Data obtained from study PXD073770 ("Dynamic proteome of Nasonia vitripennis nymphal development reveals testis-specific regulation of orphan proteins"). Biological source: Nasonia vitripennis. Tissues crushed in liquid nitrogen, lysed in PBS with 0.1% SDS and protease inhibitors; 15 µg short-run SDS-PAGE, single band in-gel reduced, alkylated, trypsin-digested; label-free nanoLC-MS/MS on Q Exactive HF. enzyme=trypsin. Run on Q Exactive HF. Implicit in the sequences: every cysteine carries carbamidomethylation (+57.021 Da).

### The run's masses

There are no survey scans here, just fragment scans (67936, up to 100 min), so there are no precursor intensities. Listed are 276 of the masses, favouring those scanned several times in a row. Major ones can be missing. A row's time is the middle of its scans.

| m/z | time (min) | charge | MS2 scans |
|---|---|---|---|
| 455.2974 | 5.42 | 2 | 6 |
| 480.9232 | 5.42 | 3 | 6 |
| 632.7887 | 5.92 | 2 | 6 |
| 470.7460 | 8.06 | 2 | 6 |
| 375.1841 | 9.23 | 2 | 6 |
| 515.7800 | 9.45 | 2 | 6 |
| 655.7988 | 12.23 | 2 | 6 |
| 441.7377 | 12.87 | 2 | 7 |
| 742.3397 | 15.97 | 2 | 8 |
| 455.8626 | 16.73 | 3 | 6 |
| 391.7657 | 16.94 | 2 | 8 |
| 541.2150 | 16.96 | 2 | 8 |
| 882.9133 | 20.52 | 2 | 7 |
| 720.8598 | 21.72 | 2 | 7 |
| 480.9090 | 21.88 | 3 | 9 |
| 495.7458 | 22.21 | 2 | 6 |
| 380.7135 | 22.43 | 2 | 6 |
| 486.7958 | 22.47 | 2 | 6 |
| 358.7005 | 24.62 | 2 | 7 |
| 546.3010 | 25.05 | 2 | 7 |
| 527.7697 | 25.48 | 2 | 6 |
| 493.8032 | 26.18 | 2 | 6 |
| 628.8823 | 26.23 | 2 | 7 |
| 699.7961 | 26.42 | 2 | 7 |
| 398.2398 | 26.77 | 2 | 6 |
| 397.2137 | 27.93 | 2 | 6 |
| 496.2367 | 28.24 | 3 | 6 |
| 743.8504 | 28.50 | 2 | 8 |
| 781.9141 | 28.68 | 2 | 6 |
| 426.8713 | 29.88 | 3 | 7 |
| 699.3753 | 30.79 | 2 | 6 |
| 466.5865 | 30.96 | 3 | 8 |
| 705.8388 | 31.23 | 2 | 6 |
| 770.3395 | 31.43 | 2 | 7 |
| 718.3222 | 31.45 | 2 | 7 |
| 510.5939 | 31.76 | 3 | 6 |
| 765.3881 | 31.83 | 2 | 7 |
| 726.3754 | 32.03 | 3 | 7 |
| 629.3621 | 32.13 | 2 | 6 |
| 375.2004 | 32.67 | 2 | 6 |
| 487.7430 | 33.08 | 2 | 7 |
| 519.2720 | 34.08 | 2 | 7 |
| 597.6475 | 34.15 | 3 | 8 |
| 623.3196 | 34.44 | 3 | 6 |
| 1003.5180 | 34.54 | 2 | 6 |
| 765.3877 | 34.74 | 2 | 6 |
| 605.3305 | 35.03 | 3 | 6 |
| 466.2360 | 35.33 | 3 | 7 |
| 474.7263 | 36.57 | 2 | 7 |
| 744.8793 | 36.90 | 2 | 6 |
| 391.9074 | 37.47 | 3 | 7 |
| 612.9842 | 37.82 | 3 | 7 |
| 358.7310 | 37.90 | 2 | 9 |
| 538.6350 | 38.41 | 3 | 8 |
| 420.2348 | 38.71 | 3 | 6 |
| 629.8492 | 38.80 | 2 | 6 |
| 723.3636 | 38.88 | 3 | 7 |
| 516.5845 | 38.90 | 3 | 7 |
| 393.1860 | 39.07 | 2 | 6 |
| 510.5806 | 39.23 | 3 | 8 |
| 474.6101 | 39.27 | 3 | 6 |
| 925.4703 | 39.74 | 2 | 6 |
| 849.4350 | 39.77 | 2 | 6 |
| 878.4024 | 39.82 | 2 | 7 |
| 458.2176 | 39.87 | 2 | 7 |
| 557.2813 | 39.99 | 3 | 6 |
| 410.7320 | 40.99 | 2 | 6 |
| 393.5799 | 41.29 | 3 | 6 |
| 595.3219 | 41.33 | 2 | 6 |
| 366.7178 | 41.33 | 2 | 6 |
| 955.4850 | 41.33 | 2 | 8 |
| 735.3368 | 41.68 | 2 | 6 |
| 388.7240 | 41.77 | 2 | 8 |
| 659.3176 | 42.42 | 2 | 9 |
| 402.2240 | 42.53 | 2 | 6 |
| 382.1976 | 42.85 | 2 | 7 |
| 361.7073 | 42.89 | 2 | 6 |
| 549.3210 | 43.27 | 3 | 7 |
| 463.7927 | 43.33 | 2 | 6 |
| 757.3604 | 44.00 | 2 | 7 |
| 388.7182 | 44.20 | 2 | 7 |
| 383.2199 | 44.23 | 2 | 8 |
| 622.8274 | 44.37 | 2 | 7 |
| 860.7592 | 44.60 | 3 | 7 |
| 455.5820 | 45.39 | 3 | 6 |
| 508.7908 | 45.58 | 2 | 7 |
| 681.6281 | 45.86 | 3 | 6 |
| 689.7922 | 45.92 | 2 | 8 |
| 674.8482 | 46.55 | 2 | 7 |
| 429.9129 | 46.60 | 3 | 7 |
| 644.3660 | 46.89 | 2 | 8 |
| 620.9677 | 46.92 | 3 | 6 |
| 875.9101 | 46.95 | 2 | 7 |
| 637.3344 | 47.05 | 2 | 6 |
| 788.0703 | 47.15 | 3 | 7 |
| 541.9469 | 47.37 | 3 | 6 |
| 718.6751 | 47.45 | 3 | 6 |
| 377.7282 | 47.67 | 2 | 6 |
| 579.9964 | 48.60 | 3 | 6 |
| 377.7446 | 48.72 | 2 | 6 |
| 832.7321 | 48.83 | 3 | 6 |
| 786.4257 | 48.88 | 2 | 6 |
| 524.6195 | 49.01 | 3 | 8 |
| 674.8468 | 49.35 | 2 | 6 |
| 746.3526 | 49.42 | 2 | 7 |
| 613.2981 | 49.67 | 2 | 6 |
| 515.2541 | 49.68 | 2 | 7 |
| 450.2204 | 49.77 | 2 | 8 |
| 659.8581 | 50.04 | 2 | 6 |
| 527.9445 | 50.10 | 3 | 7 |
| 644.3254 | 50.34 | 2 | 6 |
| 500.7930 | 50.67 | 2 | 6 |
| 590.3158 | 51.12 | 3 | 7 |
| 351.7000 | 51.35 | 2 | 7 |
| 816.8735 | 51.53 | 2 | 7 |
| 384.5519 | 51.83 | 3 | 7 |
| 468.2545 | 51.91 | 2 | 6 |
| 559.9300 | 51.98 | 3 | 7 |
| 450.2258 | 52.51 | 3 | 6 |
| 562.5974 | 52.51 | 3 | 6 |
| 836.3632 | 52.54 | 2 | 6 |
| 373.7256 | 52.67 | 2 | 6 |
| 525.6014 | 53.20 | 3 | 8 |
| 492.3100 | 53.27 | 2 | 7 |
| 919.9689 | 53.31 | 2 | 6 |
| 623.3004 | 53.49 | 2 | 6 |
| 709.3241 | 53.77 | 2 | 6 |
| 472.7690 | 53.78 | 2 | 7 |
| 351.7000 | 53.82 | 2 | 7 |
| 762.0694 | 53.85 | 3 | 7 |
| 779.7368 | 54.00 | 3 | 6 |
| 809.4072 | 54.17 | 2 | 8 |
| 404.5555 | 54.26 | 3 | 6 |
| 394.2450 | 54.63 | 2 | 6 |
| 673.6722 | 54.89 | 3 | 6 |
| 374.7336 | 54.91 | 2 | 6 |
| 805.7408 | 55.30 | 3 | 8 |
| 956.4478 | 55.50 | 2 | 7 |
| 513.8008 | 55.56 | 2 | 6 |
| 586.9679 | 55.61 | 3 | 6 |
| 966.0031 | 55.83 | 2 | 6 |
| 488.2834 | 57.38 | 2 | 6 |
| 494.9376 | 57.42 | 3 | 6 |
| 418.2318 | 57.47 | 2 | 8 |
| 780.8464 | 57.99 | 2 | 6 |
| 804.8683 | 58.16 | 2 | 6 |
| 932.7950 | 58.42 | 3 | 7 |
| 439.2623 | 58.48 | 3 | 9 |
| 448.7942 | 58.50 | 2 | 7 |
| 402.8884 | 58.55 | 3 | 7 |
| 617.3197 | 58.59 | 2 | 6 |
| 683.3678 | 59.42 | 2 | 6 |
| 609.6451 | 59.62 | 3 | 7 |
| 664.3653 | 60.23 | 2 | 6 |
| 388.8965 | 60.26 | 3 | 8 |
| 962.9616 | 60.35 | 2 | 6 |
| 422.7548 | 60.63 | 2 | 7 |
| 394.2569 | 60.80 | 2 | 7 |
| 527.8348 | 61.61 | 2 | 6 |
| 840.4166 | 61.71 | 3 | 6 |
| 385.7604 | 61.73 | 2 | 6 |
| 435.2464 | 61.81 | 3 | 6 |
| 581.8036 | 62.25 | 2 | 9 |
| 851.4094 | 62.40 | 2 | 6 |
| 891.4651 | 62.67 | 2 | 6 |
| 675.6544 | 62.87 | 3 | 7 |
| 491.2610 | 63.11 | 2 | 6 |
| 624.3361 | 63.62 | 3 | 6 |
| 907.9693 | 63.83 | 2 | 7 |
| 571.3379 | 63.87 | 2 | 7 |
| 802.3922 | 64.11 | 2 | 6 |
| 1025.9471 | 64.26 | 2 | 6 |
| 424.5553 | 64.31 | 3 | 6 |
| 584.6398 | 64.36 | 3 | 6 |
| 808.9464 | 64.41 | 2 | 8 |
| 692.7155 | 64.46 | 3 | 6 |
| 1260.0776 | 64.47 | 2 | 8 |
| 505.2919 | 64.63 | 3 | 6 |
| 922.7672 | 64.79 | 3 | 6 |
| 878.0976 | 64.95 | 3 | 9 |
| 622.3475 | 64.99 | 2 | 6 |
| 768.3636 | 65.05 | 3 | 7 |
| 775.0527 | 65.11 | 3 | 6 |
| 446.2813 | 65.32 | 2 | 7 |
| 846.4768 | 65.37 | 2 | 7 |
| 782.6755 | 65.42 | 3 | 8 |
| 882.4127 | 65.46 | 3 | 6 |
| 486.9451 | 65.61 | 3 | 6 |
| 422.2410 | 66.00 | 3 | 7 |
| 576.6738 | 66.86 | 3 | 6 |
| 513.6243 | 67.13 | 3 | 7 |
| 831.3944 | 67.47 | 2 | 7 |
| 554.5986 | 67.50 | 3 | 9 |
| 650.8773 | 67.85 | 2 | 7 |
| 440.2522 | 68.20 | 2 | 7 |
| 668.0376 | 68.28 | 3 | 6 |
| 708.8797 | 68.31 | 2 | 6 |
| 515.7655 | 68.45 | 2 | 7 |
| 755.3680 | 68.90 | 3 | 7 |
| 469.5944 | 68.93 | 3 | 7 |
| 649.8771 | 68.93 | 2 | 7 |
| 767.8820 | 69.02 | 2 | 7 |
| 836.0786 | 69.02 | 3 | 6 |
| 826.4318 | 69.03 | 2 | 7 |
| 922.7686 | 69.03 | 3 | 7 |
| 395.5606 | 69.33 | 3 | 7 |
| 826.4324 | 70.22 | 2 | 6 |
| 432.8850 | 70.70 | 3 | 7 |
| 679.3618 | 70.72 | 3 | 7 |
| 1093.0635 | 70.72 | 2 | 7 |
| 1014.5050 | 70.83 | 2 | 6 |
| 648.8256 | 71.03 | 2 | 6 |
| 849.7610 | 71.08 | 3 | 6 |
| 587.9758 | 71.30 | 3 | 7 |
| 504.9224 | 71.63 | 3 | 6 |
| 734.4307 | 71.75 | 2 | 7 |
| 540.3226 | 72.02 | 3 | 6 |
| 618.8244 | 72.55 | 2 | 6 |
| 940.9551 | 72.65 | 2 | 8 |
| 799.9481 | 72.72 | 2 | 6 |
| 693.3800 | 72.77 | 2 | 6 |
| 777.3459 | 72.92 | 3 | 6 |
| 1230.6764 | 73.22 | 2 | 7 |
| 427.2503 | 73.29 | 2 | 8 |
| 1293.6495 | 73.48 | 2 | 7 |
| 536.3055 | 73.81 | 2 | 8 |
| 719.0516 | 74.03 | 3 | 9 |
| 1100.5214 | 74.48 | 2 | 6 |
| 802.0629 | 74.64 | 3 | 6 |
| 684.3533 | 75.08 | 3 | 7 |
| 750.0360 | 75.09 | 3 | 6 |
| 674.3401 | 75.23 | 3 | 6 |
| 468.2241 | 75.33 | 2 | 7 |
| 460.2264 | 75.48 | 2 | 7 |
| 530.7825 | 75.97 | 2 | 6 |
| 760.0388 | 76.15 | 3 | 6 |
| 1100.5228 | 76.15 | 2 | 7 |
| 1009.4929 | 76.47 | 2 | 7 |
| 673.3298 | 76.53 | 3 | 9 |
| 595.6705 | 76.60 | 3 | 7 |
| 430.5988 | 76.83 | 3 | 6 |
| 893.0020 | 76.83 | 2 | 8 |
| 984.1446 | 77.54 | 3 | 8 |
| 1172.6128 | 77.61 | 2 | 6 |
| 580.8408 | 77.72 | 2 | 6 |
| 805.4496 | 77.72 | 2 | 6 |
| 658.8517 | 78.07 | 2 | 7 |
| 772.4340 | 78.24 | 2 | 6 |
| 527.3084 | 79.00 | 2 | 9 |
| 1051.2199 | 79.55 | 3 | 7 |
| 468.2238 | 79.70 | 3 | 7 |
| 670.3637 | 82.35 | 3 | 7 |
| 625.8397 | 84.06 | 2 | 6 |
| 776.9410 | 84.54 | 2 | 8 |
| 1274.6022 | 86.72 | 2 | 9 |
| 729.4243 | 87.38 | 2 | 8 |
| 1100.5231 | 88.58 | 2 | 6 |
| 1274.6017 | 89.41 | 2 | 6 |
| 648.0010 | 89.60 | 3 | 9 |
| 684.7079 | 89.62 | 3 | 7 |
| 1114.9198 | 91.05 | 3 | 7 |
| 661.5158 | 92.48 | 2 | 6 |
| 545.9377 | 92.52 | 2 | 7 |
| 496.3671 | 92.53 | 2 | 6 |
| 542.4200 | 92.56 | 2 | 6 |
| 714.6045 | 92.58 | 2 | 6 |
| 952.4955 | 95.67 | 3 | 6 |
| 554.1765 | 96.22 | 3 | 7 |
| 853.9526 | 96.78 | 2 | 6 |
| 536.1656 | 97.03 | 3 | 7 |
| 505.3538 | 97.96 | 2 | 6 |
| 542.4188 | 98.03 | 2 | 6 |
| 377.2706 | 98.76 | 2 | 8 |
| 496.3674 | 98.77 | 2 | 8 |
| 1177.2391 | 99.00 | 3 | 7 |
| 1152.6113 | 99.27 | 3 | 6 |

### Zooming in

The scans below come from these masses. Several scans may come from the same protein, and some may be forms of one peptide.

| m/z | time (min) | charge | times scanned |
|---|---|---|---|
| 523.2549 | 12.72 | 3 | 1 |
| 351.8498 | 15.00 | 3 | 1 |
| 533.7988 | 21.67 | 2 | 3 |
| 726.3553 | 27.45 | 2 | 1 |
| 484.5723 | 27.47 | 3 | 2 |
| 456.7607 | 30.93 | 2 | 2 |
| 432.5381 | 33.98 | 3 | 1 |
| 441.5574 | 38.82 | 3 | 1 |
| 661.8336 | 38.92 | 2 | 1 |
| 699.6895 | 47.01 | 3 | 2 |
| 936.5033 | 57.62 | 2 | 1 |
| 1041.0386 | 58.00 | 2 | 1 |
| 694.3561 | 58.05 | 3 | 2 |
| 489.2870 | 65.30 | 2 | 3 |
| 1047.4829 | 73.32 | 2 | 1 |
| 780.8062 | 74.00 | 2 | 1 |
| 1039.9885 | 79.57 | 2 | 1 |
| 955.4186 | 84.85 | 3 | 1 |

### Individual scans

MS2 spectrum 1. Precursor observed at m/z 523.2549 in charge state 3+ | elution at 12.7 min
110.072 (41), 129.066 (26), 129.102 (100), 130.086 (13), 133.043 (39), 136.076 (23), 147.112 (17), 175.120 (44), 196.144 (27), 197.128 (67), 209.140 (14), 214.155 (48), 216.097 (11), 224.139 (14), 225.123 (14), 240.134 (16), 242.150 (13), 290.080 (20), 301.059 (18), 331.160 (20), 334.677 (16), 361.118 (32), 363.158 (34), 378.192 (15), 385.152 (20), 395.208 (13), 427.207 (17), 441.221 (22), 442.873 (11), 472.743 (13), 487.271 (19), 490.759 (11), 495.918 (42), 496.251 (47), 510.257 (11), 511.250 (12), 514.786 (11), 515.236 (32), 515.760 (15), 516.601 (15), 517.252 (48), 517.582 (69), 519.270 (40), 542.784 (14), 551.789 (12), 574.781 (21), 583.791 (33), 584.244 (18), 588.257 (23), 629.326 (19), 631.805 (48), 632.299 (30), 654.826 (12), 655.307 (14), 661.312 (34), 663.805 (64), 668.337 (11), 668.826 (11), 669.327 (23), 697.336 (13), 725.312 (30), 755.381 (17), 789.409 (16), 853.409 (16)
Peptide: QICEAIKHM(+15.99)HER
P(correct): 99%
Marked peaks:
110.072 → Imm-H
133.043 → Imm-C(cam)
175.120 → y1
214.155 → a2
224.139 → b2-H2O
225.123 → b2-NH3
242.150 → b2
290.080 → internal-CE
331.160 → y5-CH4SO²⁺
361.118 → internal-CEA
363.158 → y5²⁺
385.152 → b3-NH3
395.208 → y6-CH4SO²⁺
427.207 → y6²⁺
441.221 → y3
442.873 → y10³⁺
487.271 → y8-CH4SO²⁺
490.759 → b8²⁺
517.252 → parent-H2O³⁺
517.582 → parent-NH3³⁺
519.270 → y8²⁺
551.789 → y9-CH4SO²⁺
574.781 → y9-H2O²⁺
583.791 → y9²⁺
584.244 → b5-H2O
588.257 → y4
631.805 → y10-CH4SO²⁺
661.312 → y5-CH4SO
663.805 → y10²⁺
697.336 → b6-H2O
725.312 → y5
789.409 → y6-CH4SO
853.409 → y6

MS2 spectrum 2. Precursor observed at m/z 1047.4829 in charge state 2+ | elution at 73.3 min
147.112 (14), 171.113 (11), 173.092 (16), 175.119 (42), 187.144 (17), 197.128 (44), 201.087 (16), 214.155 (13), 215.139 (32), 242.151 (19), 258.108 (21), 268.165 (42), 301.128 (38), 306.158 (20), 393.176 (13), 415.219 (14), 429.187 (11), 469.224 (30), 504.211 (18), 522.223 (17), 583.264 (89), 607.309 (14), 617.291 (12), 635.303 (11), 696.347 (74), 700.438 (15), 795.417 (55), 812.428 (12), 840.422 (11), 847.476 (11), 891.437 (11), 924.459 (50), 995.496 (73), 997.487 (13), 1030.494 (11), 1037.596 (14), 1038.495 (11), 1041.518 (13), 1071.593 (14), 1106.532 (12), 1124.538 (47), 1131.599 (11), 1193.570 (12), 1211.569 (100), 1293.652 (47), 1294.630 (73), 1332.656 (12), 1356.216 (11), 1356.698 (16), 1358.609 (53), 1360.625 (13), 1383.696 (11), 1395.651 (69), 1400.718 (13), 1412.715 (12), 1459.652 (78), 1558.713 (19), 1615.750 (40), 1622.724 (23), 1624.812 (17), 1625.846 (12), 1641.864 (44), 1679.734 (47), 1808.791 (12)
Peptide: ITAEGYTM(+15.99)SEAEVINYMR
P(correct): 99%
Marked peaks:
173.092 → internal-TA
175.119 → y1
187.144 → a2
197.128 → b2-H2O
201.087 → internal-AE
215.139 → b2
258.108 → internal-AEG
268.165 → b3-H2O
306.158 → y2
415.219 → b4
469.224 → y3
583.264 → y4
607.309 → a6
617.291 → b6-H2O
635.303 → b6
696.347 → y5
795.417 → y6
924.459 → y7
995.496 → y8
1106.532 → y9-H2O
1124.538 → y9
1193.570 → y10-H2O
1211.569 → y10
1358.609 → y11
1395.651 → y12-CH4SO
1459.652 → y12
1558.713 → y13-CH4SO
1615.750 → y14-CH4SO
1622.724 → y13
1679.734 → y14
1808.791 → y15

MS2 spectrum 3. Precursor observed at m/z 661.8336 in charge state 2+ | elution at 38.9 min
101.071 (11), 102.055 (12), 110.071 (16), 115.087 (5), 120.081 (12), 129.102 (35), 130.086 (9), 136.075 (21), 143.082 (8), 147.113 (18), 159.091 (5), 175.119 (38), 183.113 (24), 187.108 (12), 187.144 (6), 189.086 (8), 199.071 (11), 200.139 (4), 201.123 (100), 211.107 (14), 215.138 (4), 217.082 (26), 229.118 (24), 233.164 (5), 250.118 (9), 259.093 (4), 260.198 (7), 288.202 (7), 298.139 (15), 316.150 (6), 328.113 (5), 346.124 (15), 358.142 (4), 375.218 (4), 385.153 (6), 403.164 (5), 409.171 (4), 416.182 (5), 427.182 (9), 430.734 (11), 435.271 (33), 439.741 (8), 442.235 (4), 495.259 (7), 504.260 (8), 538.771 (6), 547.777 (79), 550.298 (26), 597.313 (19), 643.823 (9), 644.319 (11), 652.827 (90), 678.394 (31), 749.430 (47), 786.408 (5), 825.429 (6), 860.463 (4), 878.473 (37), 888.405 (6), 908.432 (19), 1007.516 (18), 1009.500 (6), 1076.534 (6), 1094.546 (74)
Peptide: EVSEEAKDFIR
P(correct): 99%
Marked peaks:
102.055 → a1
120.081 → Imm-F
175.119 → y1
187.108 → internal-VS
189.086 → internal-SE-CO
199.071 → internal-SE-H2O
200.139 → internal-AK
201.123 → a2
211.107 → b2-H2O
217.082 → internal-SE
229.118 → b2
259.093 → internal-EE
288.202 → y2
298.139 → b3-H2O
316.150 → b3
328.113 → internal-SEE-H2O
346.124 → internal-SEE
375.218 → y6²⁺
427.182 → b4-H2O
430.734 → y7-H2O²⁺
435.271 → y3
439.741 → y7²⁺
495.259 → y8-H2O²⁺
504.260 → y8²⁺
538.771 → y9-H2O²⁺
547.777 → y9²⁺
550.298 → y4
597.313 → y10²⁺
652.827 → parent-H2O²⁺
678.394 → y5
749.430 → y6
860.463 → y7-H2O
878.473 → y7
1007.516 → y8
1076.534 → y9-H2O
1094.546 → y9

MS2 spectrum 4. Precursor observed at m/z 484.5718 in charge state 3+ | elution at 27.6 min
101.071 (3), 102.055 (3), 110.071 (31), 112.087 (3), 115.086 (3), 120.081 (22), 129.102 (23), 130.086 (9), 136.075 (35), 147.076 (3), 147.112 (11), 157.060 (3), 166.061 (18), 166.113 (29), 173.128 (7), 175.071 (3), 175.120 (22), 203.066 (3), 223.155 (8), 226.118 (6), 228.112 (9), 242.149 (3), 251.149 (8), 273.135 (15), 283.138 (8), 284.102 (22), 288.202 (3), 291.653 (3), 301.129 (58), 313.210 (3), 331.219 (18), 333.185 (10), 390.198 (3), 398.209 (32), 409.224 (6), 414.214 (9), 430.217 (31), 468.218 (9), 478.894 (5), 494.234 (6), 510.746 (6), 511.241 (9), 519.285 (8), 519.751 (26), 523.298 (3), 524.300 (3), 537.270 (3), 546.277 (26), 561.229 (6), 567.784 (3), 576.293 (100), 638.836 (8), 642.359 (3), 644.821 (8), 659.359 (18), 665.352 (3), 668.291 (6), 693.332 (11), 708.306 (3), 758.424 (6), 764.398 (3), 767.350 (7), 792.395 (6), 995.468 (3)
Peptide: YHIQDTTFDRR
P(correct): 99%
Marked peaks:
101.071 → Imm-Q
110.071 → Imm-H
112.087 → Imm-R-NH3
120.081 → Imm-F
136.075 → Imm-Y
166.113 → y2²⁺
175.120 → y1
223.155 → internal-HI-CO
242.149 → internal-IQ
251.149 → internal-HI
273.135 → a2
301.129 → b2
313.210 → y2-H2O
331.219 → y2
398.209 → y6²⁺
414.214 → b3
430.217 → y10³⁺
478.894 → parent-NH3³⁺
494.234 → internal-HIQD
510.746 → y8-H2O²⁺
511.241 → y8-NH3²⁺
519.751 → y8²⁺
567.784 → y9-NH3²⁺
576.293 → y9²⁺
644.821 → y10²⁺
Probably mixed in: ASHTAPQVLFSHR/3 at m/z 484.26, with b5 468.218, y4 546.277, y5 659.359, b7 693.332, y6 758.424, b8 792.395

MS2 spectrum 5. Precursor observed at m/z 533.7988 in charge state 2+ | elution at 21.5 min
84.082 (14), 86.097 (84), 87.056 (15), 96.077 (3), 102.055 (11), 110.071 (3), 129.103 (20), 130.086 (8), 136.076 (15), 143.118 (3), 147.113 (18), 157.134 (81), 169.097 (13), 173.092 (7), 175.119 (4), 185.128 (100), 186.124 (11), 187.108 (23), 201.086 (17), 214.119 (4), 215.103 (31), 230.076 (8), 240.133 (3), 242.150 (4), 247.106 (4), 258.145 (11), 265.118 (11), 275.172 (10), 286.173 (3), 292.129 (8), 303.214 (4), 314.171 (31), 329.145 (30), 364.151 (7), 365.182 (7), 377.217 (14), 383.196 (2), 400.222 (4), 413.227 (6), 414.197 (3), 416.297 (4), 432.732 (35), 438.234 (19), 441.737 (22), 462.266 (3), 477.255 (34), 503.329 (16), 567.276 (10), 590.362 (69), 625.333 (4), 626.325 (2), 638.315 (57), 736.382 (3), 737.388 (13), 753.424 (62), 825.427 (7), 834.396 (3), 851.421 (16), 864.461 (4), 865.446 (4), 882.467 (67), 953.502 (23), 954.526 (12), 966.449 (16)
Peptide: LAEYSSLRK
P(correct): 99%
Marked peaks:
84.082 → Imm-K-NH3
86.097 → Imm-L/I
102.055 → Imm-E
129.103 → y1-H2O
130.086 → y1-NH3
136.076 → Imm-Y
147.113 → y1
157.134 → a2
173.092 → internal-AE-CO
185.128 → b2
201.086 → internal-AE
286.173 → a3
303.214 → y2
314.171 → b3
364.151 → internal-AEY
377.217 → y6²⁺
416.297 → y3
432.732 → y7-H2O²⁺
441.737 → y7²⁺
477.255 → y8²⁺
503.329 → y4
590.362 → y5
753.424 → y6
864.461 → y7-H2O
865.446 → y7-NH3
882.467 → y7
953.502 → y8
Probably mixed in: VDNVAEYQK/2 at m/z 533.26, with b2 215.103, y2 275.172, b3 329.145, y3 438.234, y4 567.276, y5 638.315, y7 851.421, y8 966.449

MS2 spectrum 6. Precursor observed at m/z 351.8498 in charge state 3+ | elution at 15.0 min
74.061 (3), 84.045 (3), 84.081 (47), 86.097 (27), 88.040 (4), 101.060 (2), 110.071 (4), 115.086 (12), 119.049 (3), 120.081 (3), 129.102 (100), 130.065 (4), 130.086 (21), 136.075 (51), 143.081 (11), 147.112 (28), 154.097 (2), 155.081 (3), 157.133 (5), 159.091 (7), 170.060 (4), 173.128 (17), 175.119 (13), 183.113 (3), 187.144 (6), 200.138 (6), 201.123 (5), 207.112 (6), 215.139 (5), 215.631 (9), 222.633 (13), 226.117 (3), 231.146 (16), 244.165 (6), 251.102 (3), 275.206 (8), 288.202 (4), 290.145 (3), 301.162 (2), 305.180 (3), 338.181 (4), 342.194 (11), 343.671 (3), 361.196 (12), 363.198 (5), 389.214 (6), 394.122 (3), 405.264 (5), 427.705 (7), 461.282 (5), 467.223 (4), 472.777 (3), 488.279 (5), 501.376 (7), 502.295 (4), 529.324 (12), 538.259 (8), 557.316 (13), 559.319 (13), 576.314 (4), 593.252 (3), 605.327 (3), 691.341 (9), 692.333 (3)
Peptide: AKYDDWKK
P(correct): 99%
Marked peaks:
74.061 → y1²⁺
84.081 → Imm-K-NH3
88.040 → Imm-D
129.102 → y1-H2O
130.086 → y1-NH3
136.075 → Imm-Y
147.112 → y1
159.091 → Imm-W
183.113 → b2-NH3
200.138 → b2
222.633 → y3-NH3²⁺
231.146 → y3²⁺
275.206 → y2
363.198 → b3
394.122 → internal-YDD
427.705 → y6²⁺
461.282 → y3
576.314 → y4
593.252 → b5
691.341 → y5

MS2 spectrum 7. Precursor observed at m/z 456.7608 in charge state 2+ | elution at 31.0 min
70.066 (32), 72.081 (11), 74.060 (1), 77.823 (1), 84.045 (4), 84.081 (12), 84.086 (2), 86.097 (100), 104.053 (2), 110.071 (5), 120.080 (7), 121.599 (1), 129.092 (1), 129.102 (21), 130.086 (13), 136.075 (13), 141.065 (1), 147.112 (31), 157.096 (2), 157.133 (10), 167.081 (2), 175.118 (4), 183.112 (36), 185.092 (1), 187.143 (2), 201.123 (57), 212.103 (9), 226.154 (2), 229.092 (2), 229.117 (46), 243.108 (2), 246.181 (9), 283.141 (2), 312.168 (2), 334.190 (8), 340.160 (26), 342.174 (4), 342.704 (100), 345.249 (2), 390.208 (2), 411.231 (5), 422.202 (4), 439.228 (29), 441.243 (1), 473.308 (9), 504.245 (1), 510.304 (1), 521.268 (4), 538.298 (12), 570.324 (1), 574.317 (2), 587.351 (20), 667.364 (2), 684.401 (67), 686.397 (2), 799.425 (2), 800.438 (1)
Peptide: LDPNQVVK
P(correct): 99%
Marked peaks:
70.066 → Imm-P
72.081 → Imm-V
84.045 → Imm-Q-NH3
84.081 → Imm-K-NH3
86.097 → Imm-L/I
129.102 → y1-H2O
130.086 → y1-NH3
147.112 → y1
201.123 → a2
212.103 → internal-PN
229.117 → b2
243.108 → internal-NQ
246.181 → y2
334.190 → y6-NH3²⁺
340.160 → internal-PNQ
342.174 → internal-NQV
342.704 → y6²⁺
345.249 → y3
422.202 → b4-H2O
439.228 → internal-PNQV
441.243 → internal-NQVV
473.308 → y4
538.298 → internal-PNQVV
570.324 → y5-NH3
587.351 → y5
684.401 → y6
799.425 → y7

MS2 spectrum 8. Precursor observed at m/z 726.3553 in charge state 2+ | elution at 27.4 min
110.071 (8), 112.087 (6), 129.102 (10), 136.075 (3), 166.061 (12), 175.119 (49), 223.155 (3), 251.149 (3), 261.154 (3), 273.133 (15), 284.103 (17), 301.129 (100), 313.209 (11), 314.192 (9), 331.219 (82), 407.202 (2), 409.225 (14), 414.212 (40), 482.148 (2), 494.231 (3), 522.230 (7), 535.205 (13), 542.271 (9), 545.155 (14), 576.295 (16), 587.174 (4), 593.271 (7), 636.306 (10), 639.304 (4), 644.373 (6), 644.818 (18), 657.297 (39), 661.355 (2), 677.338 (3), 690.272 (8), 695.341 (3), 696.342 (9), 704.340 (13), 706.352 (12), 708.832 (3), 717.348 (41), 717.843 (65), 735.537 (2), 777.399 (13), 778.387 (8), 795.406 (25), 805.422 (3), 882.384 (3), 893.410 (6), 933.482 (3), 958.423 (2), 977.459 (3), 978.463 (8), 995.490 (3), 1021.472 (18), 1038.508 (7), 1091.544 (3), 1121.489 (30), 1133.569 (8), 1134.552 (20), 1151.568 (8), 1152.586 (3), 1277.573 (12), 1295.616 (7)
The same neutral mass as scan 4, at another charge and at about the same time. Recurring here: that scan's b2, b3, y1, y2, y9²⁺ and y10²⁺.
Peptide: YHIQDTTFDRR
P(correct): 99%
Marked peaks:
110.071 → Imm-H
112.087 → Imm-R-NH3
136.075 → Imm-Y
175.119 → y1
223.155 → internal-HI-CO
251.149 → internal-HI
273.133 → a2
301.129 → b2
313.209 → y2-H2O
314.192 → y2-NH3
331.219 → y2
414.212 → b3
494.231 → internal-HIQD
542.271 → b4
576.295 → y9²⁺
636.306 → y10-NH3²⁺
639.304 → b10²⁺
644.818 → y10²⁺
657.297 → b5
677.338 → y5-NH3
717.348 → parent-H2O²⁺
717.843 → parent-NH3²⁺
777.399 → y6-H2O
778.387 → y6-NH3
795.406 → y6
893.410 → y7-NH3
1021.472 → y8-NH3
1038.508 → y8
1121.489 → b9
1133.569 → y9-H2O
1134.552 → y9-NH3
1151.568 → y9
1277.573 → b10

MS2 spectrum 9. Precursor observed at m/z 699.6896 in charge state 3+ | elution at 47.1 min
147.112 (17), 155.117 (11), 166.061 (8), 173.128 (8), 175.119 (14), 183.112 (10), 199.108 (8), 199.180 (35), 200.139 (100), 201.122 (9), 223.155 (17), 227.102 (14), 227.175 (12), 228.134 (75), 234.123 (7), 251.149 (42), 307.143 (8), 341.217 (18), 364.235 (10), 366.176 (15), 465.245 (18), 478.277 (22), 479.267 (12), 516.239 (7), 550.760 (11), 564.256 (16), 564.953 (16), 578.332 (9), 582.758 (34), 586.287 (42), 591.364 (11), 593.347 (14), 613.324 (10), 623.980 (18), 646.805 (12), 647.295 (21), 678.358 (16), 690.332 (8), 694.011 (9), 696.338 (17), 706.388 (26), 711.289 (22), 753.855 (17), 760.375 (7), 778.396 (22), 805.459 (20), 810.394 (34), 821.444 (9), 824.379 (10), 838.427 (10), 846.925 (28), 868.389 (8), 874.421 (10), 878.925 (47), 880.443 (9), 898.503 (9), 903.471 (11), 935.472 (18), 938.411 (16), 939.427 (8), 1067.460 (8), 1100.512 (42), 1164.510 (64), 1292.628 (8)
Peptide: NIIHLDVKPENIM(+15.99)CQTR
P(correct): 99%
Marked peaks:
175.119 → y1
199.108 → internal-PE-CO
199.180 → internal-II-CO
200.139 → a2
223.155 → internal-IH-CO
227.102 → internal-PE
227.175 → internal-II
228.134 → b2
251.149 → internal-IH
341.217 → b3
364.235 → internal-IIH
366.176 → internal-HLD
465.245 → internal-HLDV
478.277 → b4
550.760 → y9-CH4SO²⁺
564.256 → y4
582.758 → y9²⁺
586.287 → y14³⁺
591.364 → b5
623.980 → y15³⁺
646.805 → y10²⁺
647.295 → y5-CH4SO
678.358 → parent-CH4SO³⁺
694.011 → parent-NH3³⁺
696.338 → y11²⁺
706.388 → b6
711.289 → y5
753.855 → y12²⁺
760.375 → y6-CH4SO
778.396 → y13-CH4SO²⁺
805.459 → b7
810.394 → y13²⁺
824.379 → y6
838.427 → b14-H2O²⁺
846.925 → y14-CH4SO²⁺
874.421 → y7-CH4SO
878.925 → y14²⁺
903.471 → y15-CH4SO²⁺
935.472 → y15²⁺
938.411 → y7
1067.460 → y8
1100.512 → y9-CH4SO
1164.510 → y9

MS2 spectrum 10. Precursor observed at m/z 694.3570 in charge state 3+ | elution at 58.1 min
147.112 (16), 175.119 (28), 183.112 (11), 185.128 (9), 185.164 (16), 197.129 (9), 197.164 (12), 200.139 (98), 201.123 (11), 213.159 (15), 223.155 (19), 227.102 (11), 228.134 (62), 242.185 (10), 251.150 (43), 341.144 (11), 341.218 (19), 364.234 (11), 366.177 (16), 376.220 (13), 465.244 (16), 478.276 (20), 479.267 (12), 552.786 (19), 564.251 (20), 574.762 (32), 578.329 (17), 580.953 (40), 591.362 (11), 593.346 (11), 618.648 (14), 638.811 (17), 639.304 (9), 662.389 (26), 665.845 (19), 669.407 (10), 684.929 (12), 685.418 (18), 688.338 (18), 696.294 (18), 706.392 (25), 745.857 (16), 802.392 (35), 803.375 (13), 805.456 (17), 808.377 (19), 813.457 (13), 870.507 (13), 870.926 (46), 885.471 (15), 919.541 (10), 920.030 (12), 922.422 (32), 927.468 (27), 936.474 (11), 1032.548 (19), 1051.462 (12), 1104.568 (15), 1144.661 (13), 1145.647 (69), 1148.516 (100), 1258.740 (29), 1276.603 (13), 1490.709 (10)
Against scan 9, this peptide measures about 16.00 Da lighter. Shared peaks include scan 9's b2, b3, b4, b5, b6, b7, y1 and y4. Moved by the same mass, divided by the ion's charge: scan 9's y6 to 808.377, y7 to 922.422, y8 to 1051.462, y9 to 1148.516, y9²⁺ to 574.762.
Peptide: NIIHLDVKPENIMCQTR
P(correct): 99%
Marked peaks:
175.119 → y1
200.139 → a2
223.155 → internal-IH-CO
227.102 → internal-PE
228.134 → b2
251.150 → internal-IH
341.144 → internal-PEN
341.218 → b3
364.234 → internal-IIH
366.177 → internal-HLD
465.244 → internal-HLDV
478.276 → b4
564.251 → y4
574.762 → y9²⁺
580.953 → y14³⁺
591.362 → b5
618.648 → y15³⁺
638.811 → y10²⁺
688.338 → y11²⁺
706.392 → b6
745.857 → y12²⁺
802.392 → y13²⁺
805.456 → b7
808.377 → y6
870.926 → y14²⁺
922.422 → y7
927.468 → y15²⁺
1051.462 → y8
1148.516 → y9
1276.603 → y10
1490.709 → y12

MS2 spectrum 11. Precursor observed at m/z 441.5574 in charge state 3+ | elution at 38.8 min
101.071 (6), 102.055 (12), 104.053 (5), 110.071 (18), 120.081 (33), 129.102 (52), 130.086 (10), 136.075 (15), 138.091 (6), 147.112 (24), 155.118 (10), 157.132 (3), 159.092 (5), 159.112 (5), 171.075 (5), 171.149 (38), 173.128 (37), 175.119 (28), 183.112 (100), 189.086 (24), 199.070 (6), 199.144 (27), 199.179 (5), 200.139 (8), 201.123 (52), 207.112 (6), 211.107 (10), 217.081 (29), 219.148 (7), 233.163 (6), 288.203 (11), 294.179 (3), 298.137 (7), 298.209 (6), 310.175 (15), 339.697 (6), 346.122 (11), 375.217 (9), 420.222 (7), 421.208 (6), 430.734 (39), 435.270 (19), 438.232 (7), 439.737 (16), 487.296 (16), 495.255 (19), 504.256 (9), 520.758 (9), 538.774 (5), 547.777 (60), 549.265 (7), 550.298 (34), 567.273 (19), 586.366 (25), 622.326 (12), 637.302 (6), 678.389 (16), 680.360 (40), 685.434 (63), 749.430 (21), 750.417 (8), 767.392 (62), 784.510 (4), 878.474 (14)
The same neutral mass as scan 3, at another charge and at about the same time. Recurring here: that scan's y4, y5, y6, y6²⁺, y7, y7²⁺, y8²⁺ and y9²⁺.
Peptide: EVSEEAKDFIR
P(correct): 99%
Marked peaks:
102.055 → a1
120.081 → Imm-F
175.119 → y1
201.123 → a2
211.107 → b2-H2O
288.203 → y2
298.137 → b3-H2O
339.697 → y5²⁺
346.122 → internal-SEE
375.217 → y6²⁺
430.734 → y7-H2O²⁺
435.270 → y3
439.737 → y7²⁺
495.255 → y8-H2O²⁺
504.256 → y8²⁺
538.774 → y9-H2O²⁺
547.777 → y9²⁺
550.298 → y4
678.389 → y5
749.430 → y6
878.474 → y7
Probably mixed in: LSLEQYK/2 at m/z 440.74, with y1 147.112, y2 310.175, y3 438.232, y4 567.273, y5 680.360, y6 767.392

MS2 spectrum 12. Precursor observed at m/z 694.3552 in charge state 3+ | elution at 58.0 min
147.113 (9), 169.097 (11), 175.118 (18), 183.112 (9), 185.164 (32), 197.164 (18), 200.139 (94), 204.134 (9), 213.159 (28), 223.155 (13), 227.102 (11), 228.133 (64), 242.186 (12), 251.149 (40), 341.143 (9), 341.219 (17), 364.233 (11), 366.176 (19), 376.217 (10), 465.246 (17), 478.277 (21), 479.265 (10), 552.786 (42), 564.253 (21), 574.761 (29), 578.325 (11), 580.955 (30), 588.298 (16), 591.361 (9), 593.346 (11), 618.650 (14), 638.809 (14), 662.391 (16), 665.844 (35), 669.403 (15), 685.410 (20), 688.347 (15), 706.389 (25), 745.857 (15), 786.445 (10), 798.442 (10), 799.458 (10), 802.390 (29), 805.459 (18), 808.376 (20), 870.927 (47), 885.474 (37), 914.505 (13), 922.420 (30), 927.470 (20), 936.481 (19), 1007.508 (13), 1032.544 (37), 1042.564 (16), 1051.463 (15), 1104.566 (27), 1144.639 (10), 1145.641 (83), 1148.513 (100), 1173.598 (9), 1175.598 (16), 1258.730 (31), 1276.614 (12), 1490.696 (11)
The same precursor as scan 10 and at about the same time. Shared peaks include scan 10's y11²⁺, y12, y12²⁺, y13²⁺, y14²⁺, y14³⁺, y15²⁺ and y15³⁺.
Peptide: NIIHLDVKPENIMCQTR
P(correct): 90%
Marked peaks:
175.118 → y1
200.139 → a2
223.155 → internal-IH-CO
227.102 → internal-PE
228.133 → b2
251.149 → internal-IH
341.143 → internal-PEN
341.219 → b3
364.233 → internal-IIH
366.176 → internal-HLD
465.246 → internal-HLDV
478.277 → b4
564.253 → y4
574.761 → y9²⁺
580.955 → y14³⁺
591.361 → b5
618.650 → y15³⁺
638.809 → y10²⁺
688.347 → y11²⁺
706.389 → b6
745.857 → y12²⁺
802.390 → y13²⁺
805.459 → b7
808.376 → y6
870.927 → y14²⁺
922.420 → y7
927.470 → y15²⁺
1051.463 → y8
1148.513 → y9
1276.614 → y10
1490.696 → y12
Probably mixed in: VIAPAGETAFNIGK/2 at m/z 694.39, with y1 147.113, y2 204.134, b2 213.159, y5 578.325, y9 936.481, y10 1007.508, y11 1104.566, y12 1175.598

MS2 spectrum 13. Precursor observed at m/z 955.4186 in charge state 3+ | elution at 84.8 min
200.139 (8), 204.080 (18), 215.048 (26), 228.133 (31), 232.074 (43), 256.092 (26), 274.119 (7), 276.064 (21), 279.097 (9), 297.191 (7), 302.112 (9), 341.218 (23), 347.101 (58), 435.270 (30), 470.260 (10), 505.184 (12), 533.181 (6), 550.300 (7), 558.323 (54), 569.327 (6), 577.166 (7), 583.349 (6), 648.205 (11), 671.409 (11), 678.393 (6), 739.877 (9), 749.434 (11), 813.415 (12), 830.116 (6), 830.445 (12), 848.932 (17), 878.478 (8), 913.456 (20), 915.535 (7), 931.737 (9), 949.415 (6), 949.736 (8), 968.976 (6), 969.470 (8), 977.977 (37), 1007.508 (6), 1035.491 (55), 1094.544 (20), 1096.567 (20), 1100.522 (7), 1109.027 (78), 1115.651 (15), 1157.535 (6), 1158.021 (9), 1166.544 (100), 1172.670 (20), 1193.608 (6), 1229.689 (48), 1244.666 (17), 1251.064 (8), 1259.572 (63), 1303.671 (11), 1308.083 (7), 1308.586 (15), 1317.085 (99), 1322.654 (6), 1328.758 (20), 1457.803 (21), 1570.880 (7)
Compared with scan 3, the neutral mass is about 1541.58 Da heavier. The peaks in common include that scan's y3, y4, y5, y6, y7, y8 and y9.
Peptide: ACDWDFDEEAFREVSEEAKDFIR
P(correct): 99%
Marked peaks:
200.139 → internal-AK
204.080 → a2
232.074 → b2
274.119 → internal-DW-CO
276.064 → internal-CD
302.112 → internal-DW
347.101 → b3
435.270 → y3
505.184 → a4
533.181 → b4
550.300 → y4
577.166 → internal-CDWD
648.205 → b5
678.393 → y5
739.877 → y12²⁺
749.434 → y6
813.415 → y13²⁺
848.932 → y14²⁺
878.478 → y7
913.456 → y15²⁺
931.737 → y22³⁺
949.415 → parent-H2O³⁺
949.736 → parent-NH3³⁺
968.976 → y16-H2O²⁺
969.470 → y16-NH3²⁺
977.977 → y16²⁺
1007.508 → y8
1035.491 → y17²⁺
1094.544 → y9
1100.522 → y18-NH3²⁺
1109.027 → y18²⁺
1157.535 → y19-H2O²⁺
1158.021 → y19-NH3²⁺
1166.544 → y19²⁺
1193.608 → y10
1251.064 → y20-NH3²⁺
1259.572 → y20²⁺
1308.083 → y21-H2O²⁺
1308.586 → y21-NH3²⁺
1317.085 → y21²⁺
1322.654 → y11
Probably mixed in: LNIIEVGGPSFLLPSVQK/2 at m/z 956.05, with b2 228.133, b3 341.218, y5 558.323, y6 671.409, y11 1172.670, y12 1229.689, y13 1328.758, y14 1457.803, y15 1570.880

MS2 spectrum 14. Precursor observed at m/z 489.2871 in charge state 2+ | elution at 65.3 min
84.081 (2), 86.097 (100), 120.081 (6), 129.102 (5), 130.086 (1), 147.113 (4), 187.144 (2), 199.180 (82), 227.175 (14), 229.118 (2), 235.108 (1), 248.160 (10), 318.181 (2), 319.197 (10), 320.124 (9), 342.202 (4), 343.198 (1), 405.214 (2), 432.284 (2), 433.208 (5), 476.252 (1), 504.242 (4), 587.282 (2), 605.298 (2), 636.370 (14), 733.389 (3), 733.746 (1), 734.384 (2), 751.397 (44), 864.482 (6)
Peptide: LIDFGLATK
P(correct): 99%
Marked peaks:
84.081 → Imm-K-NH3
86.097 → Imm-L/I
120.081 → Imm-F
129.102 → y1-H2O
130.086 → y1-NH3
147.113 → y1
199.180 → a2
227.175 → b2
229.118 → internal-ID
248.160 → y2
318.181 → internal-FGL
319.197 → y3
320.124 → internal-DFG
342.202 → b3
343.198 → internal-GLAT
432.284 → y4
433.208 → internal-IDFG
636.370 → y6
733.389 → y7-H2O
751.397 → y7
864.482 → y8

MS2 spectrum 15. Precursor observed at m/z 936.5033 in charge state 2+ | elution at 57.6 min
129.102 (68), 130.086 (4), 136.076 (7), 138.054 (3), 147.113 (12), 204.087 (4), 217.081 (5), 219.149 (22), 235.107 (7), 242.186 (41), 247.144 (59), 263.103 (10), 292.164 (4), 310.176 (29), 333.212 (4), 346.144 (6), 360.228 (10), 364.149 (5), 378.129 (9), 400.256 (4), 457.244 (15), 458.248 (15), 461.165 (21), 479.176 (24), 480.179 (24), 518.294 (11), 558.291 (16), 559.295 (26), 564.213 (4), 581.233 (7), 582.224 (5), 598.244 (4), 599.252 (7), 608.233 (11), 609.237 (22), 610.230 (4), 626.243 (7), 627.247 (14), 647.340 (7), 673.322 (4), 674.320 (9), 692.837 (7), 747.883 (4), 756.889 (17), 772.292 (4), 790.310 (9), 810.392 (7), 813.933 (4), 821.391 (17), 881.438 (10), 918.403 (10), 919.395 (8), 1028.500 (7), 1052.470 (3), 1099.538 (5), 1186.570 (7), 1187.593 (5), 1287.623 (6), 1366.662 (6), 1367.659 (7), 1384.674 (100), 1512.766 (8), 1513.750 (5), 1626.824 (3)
Peptide: FVIKPTSAFAYEGQSVK
P(correct): 99%
Marked peaks:
129.102 → y1-H2O
130.086 → y1-NH3
136.076 → Imm-Y
147.113 → y1
219.149 → a2
247.144 → b2
333.212 → y3
360.228 → b3
364.149 → internal-AYE
518.294 → y5
647.340 → y6
692.837 → y13²⁺
747.883 → y14-H2O²⁺
756.889 → y14²⁺
810.392 → y7
881.438 → y8
1028.500 → y9
1099.538 → y10
1186.570 → y11
1287.623 → y12
1366.662 → y13-H2O
1367.659 → y13-NH3
1384.674 → y13
1512.766 → y14
1626.824 → b15

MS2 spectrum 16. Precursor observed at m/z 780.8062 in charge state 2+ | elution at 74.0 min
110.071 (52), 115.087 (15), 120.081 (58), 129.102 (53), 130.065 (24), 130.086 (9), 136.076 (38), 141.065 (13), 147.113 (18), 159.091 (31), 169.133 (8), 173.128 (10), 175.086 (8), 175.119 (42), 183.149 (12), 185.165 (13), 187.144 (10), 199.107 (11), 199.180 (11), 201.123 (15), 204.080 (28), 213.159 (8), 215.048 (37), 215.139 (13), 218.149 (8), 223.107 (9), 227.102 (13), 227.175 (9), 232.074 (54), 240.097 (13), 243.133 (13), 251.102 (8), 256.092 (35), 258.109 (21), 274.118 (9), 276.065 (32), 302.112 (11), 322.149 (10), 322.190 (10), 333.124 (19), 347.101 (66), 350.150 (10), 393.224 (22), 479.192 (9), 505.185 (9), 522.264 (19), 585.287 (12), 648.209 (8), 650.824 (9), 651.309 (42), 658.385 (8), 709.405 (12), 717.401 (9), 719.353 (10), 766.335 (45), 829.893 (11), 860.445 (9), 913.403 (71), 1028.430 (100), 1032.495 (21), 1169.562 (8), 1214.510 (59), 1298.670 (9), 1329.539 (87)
Relative to scan 13, the neutral mass is about 1303.64 Da lighter. Recurring here: scan 13's b2, b3 and b5.
Peptide: ACDWDFDEEAFR
P(correct): 99%
Marked peaks:
120.081 → Imm-F
159.091 → Imm-W
175.119 → y1
204.080 → a2
232.074 → b2
274.118 → internal-DW-CO
276.065 → internal-CD
302.112 → internal-DW
322.190 → y2
347.101 → b3
393.224 → y3
522.264 → y4
648.209 → b5
651.309 → y5
766.335 → y6
913.403 → y7
1028.430 → y8
1214.510 → y9
1329.539 → y10

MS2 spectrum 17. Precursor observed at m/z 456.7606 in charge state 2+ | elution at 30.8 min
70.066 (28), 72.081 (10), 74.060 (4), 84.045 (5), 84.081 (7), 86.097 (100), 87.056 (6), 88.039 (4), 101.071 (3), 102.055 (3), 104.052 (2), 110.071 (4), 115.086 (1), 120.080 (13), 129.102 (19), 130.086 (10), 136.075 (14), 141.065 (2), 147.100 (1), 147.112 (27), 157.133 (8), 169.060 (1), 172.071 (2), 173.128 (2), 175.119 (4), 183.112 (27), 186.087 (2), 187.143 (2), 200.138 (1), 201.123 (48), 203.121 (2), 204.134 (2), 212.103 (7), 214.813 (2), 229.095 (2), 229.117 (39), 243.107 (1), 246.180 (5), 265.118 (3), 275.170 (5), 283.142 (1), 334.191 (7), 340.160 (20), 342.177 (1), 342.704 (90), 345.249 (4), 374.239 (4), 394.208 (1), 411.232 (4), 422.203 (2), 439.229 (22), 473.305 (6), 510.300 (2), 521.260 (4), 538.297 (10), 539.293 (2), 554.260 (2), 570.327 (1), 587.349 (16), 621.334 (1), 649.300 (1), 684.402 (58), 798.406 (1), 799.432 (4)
Same precursor as scan 7 and at about the same time. The peaks in common include scan 7's y1, y2, y3, y4, y5, y6, y6²⁺ and y7.
Peptide: LDPNQVVK
P(correct): 99%
Marked peaks:
70.066 → Imm-P
72.081 → Imm-V
84.045 → Imm-Q-NH3
84.081 → Imm-K-NH3
86.097 → Imm-L/I
87.056 → Imm-N
88.039 → Imm-D
101.071 → Imm-Q
129.102 → y1-H2O
130.086 → y1-NH3
147.112 → y1
201.123 → a2
212.103 → internal-PN
229.117 → b2
243.107 → internal-NQ
246.180 → y2
334.191 → y6-NH3²⁺
340.160 → internal-PNQ
342.177 → internal-NQV
342.704 → y6²⁺
345.249 → y3
422.203 → b4-H2O
439.229 → internal-PNQV
473.305 → y4
538.297 → internal-PNQVV
570.327 → y5-NH3
587.349 → y5
684.402 → y6
799.432 → y7

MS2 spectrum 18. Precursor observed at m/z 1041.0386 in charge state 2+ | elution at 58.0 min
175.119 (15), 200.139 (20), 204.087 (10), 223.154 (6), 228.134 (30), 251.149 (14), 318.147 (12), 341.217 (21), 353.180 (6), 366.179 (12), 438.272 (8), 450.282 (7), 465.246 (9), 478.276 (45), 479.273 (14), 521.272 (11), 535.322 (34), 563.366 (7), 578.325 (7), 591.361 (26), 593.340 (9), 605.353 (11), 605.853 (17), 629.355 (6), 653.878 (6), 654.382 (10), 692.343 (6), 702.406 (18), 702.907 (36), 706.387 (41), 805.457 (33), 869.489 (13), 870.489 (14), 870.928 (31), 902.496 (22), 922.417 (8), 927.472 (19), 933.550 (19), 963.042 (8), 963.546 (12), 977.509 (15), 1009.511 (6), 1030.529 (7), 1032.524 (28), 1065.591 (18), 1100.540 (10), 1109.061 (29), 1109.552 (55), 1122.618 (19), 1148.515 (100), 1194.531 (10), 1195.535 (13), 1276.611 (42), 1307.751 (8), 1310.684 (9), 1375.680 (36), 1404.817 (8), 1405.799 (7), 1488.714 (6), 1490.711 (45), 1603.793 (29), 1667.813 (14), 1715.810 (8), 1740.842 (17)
The same neutral mass as scan 10, at another charge and at about the same time. The peaks in common include scan 10's b7, y1, y7, y9, y10, y12, y14²⁺ and y15²⁺.
Peptide: NIIHLDVKPENIMCQTR
P(correct): 99%
Marked peaks:
175.119 → y1
200.139 → a2
223.154 → internal-IH-CO
228.134 → b2
251.149 → internal-IH
341.217 → b3
366.179 → internal-HLD
450.282 → a4
465.246 → internal-HLDV
478.276 → b4
563.366 → a5
591.361 → b5
706.387 → b6
805.457 → b7
870.928 → y14²⁺
922.417 → y7
927.472 → y15²⁺
933.550 → b8
1032.524 → parent-NH3²⁺
1148.515 → y9
1276.611 → y10
1375.680 → y11
1490.711 → y12
1603.793 → y13
1740.842 → y14

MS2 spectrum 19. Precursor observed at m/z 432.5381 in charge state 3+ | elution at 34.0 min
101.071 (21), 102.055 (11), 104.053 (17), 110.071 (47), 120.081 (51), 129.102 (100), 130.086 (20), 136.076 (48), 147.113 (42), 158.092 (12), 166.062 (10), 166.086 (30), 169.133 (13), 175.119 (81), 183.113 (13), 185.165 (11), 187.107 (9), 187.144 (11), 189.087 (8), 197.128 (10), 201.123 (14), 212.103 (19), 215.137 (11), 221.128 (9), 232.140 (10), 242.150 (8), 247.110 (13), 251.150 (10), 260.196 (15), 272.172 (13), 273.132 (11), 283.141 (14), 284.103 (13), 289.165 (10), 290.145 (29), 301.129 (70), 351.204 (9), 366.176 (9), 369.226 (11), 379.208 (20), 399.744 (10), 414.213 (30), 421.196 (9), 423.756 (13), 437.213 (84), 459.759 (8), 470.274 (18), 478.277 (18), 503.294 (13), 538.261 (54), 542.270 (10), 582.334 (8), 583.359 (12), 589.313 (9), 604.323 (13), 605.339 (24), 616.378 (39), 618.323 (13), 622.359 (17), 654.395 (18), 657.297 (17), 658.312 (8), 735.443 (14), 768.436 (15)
Against scan 4, this peptide measures about 156.10 Da lighter. Recurring here: that scan's b2, b3 and y1.
Peptide: YHIQDTTFDR
P(correct): 99%
Marked peaks:
101.071 → Imm-Q
110.071 → Imm-H
120.081 → Imm-F
136.076 → Imm-Y
158.092 → y1-NH3
175.119 → y1
242.150 → internal-IQ
251.150 → internal-HI
273.132 → a2
290.145 → y2
301.129 → b2
379.208 → internal-HIQ
414.213 → b3
421.196 → b7-H2O²⁺
437.213 → y3
538.261 → y4
542.270 → b4
657.297 → b5

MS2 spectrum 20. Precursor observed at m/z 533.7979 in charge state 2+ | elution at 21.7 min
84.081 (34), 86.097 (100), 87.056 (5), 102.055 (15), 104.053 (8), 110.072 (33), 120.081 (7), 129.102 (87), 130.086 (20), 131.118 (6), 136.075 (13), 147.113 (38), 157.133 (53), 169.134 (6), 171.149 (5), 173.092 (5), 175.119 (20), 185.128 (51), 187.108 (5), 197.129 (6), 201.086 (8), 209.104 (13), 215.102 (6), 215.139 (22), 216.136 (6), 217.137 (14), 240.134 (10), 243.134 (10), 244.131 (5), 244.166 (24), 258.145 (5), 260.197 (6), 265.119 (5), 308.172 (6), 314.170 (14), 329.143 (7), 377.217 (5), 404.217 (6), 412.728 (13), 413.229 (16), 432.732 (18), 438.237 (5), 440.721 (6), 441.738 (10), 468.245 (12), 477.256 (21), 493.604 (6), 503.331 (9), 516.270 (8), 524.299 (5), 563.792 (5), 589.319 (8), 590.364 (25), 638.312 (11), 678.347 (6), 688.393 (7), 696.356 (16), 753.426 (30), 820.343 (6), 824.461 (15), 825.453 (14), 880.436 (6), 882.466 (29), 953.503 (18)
Same precursor as scan 5 and at about the same time. The peaks in common include that scan's y4, y5, y6, y6²⁺, y7, y7²⁺, y8 and y8²⁺.
Peptide: LAEYSSLRK
P(correct): 98%
Marked peaks:
84.081 → Imm-K-NH3
86.097 → Imm-L/I
102.055 → Imm-E
129.102 → y1-H2O
130.086 → y1-NH3
136.075 → Imm-Y
147.113 → y1
157.133 → a2
173.092 → internal-AE-CO
185.128 → b2
201.086 → internal-AE
314.170 → b3
377.217 → y6²⁺
432.732 → y7-H2O²⁺
441.738 → y7²⁺
468.245 → y8-H2O²⁺
477.256 → y8²⁺
503.331 → y4
590.364 → y5
753.426 → y6
882.466 → y7
953.503 → y8

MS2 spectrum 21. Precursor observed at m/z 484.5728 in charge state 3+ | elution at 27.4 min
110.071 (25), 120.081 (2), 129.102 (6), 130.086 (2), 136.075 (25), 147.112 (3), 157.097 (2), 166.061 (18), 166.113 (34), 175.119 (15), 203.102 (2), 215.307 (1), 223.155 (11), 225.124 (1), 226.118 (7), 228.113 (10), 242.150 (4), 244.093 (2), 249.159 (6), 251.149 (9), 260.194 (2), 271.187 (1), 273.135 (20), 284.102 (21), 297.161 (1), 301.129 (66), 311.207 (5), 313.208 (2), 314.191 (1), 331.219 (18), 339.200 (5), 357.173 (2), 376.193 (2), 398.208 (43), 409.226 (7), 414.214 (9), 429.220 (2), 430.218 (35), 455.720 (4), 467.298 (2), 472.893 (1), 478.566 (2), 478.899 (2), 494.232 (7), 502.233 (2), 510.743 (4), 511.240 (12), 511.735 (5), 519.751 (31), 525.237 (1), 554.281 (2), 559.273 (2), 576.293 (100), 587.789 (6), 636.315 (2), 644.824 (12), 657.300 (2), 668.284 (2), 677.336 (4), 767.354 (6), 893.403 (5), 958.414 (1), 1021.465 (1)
The same neutral mass as scan 8, at another charge and at about the same time. Recurring here: scan 8's b2, b3, b5, y1, y2, y9²⁺ and y10²⁺.
Peptide: YHIQDTTFDRR
P(correct): 99%
Marked peaks:
110.071 → Imm-H
120.081 → Imm-F
136.075 → Imm-Y
166.113 → y2²⁺
175.119 → y1
203.102 → internal-TT
223.155 → internal-HI-CO
242.150 → internal-IQ
244.093 → internal-QD
251.149 → internal-HI
273.135 → a2
297.161 → y4²⁺
301.129 → b2
313.208 → y2-H2O
314.191 → y2-NH3
331.219 → y2
398.208 → y6²⁺
414.214 → b3
429.220 → y3-NH3
430.218 → y10³⁺
455.720 → y7²⁺
478.566 → parent-H2O³⁺
478.899 → parent-NH3³⁺
494.232 → internal-HIQD
510.743 → y8-H2O²⁺
511.240 → y8-NH3²⁺
519.751 → y8²⁺
576.293 → y9²⁺
636.315 → y10-NH3²⁺
644.824 → y10²⁺
657.300 → b5
677.336 → y5-NH3
893.403 → y7-NH3
1021.465 → y8-NH3

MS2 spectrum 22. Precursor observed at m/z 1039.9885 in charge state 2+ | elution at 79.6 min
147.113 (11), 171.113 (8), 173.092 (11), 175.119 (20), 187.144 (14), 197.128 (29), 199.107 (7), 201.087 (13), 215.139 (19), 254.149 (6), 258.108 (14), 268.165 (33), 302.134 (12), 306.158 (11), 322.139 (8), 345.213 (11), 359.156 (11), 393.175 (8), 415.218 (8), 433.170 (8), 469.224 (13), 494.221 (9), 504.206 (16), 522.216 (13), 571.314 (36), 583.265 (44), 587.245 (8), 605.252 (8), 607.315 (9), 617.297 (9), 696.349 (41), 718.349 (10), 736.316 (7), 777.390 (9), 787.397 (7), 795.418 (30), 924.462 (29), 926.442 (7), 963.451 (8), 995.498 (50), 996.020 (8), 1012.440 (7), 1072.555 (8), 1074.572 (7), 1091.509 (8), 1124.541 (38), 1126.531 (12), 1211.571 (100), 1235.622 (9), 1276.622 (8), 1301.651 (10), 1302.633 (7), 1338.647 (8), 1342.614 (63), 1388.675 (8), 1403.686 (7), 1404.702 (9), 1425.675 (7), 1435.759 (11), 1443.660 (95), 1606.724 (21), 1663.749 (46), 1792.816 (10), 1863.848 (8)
Peptide: ITAEGYTMSEAEVINYMR as its M+1 isotope
P(correct): 99%
Marked peaks:
173.092 → internal-TA
175.119 → y1
187.144 → a2
197.128 → b2-H2O
201.087 → internal-AE
215.139 → b2
258.108 → internal-AEG
268.165 → b3-H2O
302.134 → internal-TAE
306.158 → y2
322.139 → internal-GYT
359.156 → internal-TAEG
415.218 → b4
469.224 → y3
583.265 → y4
617.297 → b6-H2O
696.349 → y5
795.418 → y6
924.462 → y7
995.498 → y8
1124.541 → y9
1211.571 → y10
1342.614 → y11
1443.660 → y12
1606.724 → y13
1663.749 → y14

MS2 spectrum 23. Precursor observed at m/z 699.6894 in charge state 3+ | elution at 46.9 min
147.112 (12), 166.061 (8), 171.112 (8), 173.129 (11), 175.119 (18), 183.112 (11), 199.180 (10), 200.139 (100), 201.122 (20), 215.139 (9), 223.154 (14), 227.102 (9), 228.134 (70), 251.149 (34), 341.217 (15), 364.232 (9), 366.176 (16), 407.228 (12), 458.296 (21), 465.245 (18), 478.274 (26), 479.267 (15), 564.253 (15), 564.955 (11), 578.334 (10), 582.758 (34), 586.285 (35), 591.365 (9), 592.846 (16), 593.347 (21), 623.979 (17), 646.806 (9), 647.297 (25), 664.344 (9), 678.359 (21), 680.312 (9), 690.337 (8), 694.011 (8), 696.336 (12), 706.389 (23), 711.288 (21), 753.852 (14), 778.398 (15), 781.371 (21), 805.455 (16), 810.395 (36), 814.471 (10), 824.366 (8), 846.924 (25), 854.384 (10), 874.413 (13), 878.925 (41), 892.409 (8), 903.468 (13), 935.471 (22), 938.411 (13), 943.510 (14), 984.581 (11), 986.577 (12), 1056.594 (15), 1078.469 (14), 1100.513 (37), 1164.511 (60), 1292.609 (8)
The same precursor as scan 9 and at about the same time. Shared peaks include that scan's y10²⁺, y11²⁺, y12²⁺, y13²⁺, y14²⁺, y14³⁺, y15²⁺ and y15³⁺.
Peptide: NIIHLDVKPENIM(+15.99)CQTR
P(correct): 99%
Marked peaks:
175.119 → y1
200.139 → a2
223.154 → internal-IH-CO
227.102 → internal-PE
228.134 → b2
251.149 → internal-IH
341.217 → b3
364.232 → internal-IIH
366.176 → internal-HLD
465.245 → internal-HLDV
478.274 → b4
564.253 → y4
582.758 → y9²⁺
586.285 → y14³⁺
591.365 → b5
623.979 → y15³⁺
646.806 → y10²⁺
664.344 → y11-CH4SO²⁺
678.359 → parent-CH4SO³⁺
694.011 → parent-NH3³⁺
696.336 → y11²⁺
706.389 → b6
711.288 → y5
753.852 → y12²⁺
778.398 → y13-CH4SO²⁺
805.455 → b7
810.395 → y13²⁺
824.366 → y6
846.924 → y14-CH4SO²⁺
874.413 → y7-CH4SO
878.925 → y14²⁺
903.468 → y15-CH4SO²⁺
935.471 → y15²⁺
938.411 → y7
1100.513 → y9-CH4SO
1164.511 → y9
1292.609 → y10

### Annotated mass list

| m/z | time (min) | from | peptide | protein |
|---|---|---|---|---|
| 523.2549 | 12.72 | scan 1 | QICEAIKHM(+15.99)HER | non-specific serine/threonine protein kinase (A0A7M7T6N7) |
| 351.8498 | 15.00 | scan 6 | AKYDDWKK | non-specific serine/threonine protein kinase (A0A7M7T6N7) |
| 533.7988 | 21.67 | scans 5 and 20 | LAEYSSLRK | non-specific serine/threonine protein kinase (A0A7M7T6N7) |
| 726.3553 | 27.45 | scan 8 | YHIQDTTFDRR | non-specific serine/threonine protein kinase (A0A7M7T6N7) |
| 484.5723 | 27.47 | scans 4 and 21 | YHIQDTTFDRR | non-specific serine/threonine protein kinase (A0A7M7T6N7) |
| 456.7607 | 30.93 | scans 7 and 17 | LDPNQVVK | non-specific serine/threonine protein kinase (A0A7M7T6N7) |
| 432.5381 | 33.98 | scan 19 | YHIQDTTFDR | non-specific serine/threonine protein kinase (A0A7M7T6N7) |
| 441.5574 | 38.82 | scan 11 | EVSEEAKDFIR | non-specific serine/threonine protein kinase (A0A7M7T6N7) |
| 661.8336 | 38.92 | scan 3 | EVSEEAKDFIR | non-specific serine/threonine protein kinase (A0A7M7T6N7) |
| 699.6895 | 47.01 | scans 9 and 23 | NIIHLDVKPENIM(+15.99)CQTR | non-specific serine/threonine protein kinase (A0A7M7T6N7) |
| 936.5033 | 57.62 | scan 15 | FVIKPTSAFAYEGQSVK | non-specific serine/threonine protein kinase (A0A7M7T6N7) |
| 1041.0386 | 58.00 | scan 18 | NIIHLDVKPENIMCQTR | non-specific serine/threonine protein kinase (A0A7M7T6N7) |
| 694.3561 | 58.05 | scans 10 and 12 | NIIHLDVKPENIMCQTR | non-specific serine/threonine protein kinase (A0A7M7T6N7) |
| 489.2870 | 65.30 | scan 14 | LIDFGLATK | non-specific serine/threonine protein kinase (A0A7M7T6N7) |
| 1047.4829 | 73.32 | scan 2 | ITAEGYTM(+15.99)SEAEVINYMR | non-specific serine/threonine protein kinase (A0A7M7T6N7) |
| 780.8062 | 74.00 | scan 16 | ACDWDFDEEAFR | non-specific serine/threonine protein kinase (A0A7M7T6N7) |
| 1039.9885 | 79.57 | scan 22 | ITAEGYTMSEAEVINYMR as its M+1 isotope | non-specific serine/threonine protein kinase (A0A7M7T6N7) |
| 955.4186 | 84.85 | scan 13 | ACDWDFDEEAFREVSEEAKDFIR | non-specific serine/threonine protein kinase (A0A7M7T6N7) |

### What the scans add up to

- Scans 1, 2, 3, 4, 5, 6, 7, 8, 9, 10, 11, 12, 13, 14, 15, 16, 17, 18, 19, 20, 21, 22 and 23: 13 peptides of non-specific serine/threonine protein kinase (A0A7M7T6N7). These scans cover residues 8542-8588, 8595-8611, 8667-8689, 8736-8743, 8751-8759, 8765-8775 and 8781-8797 of its 9453 residues.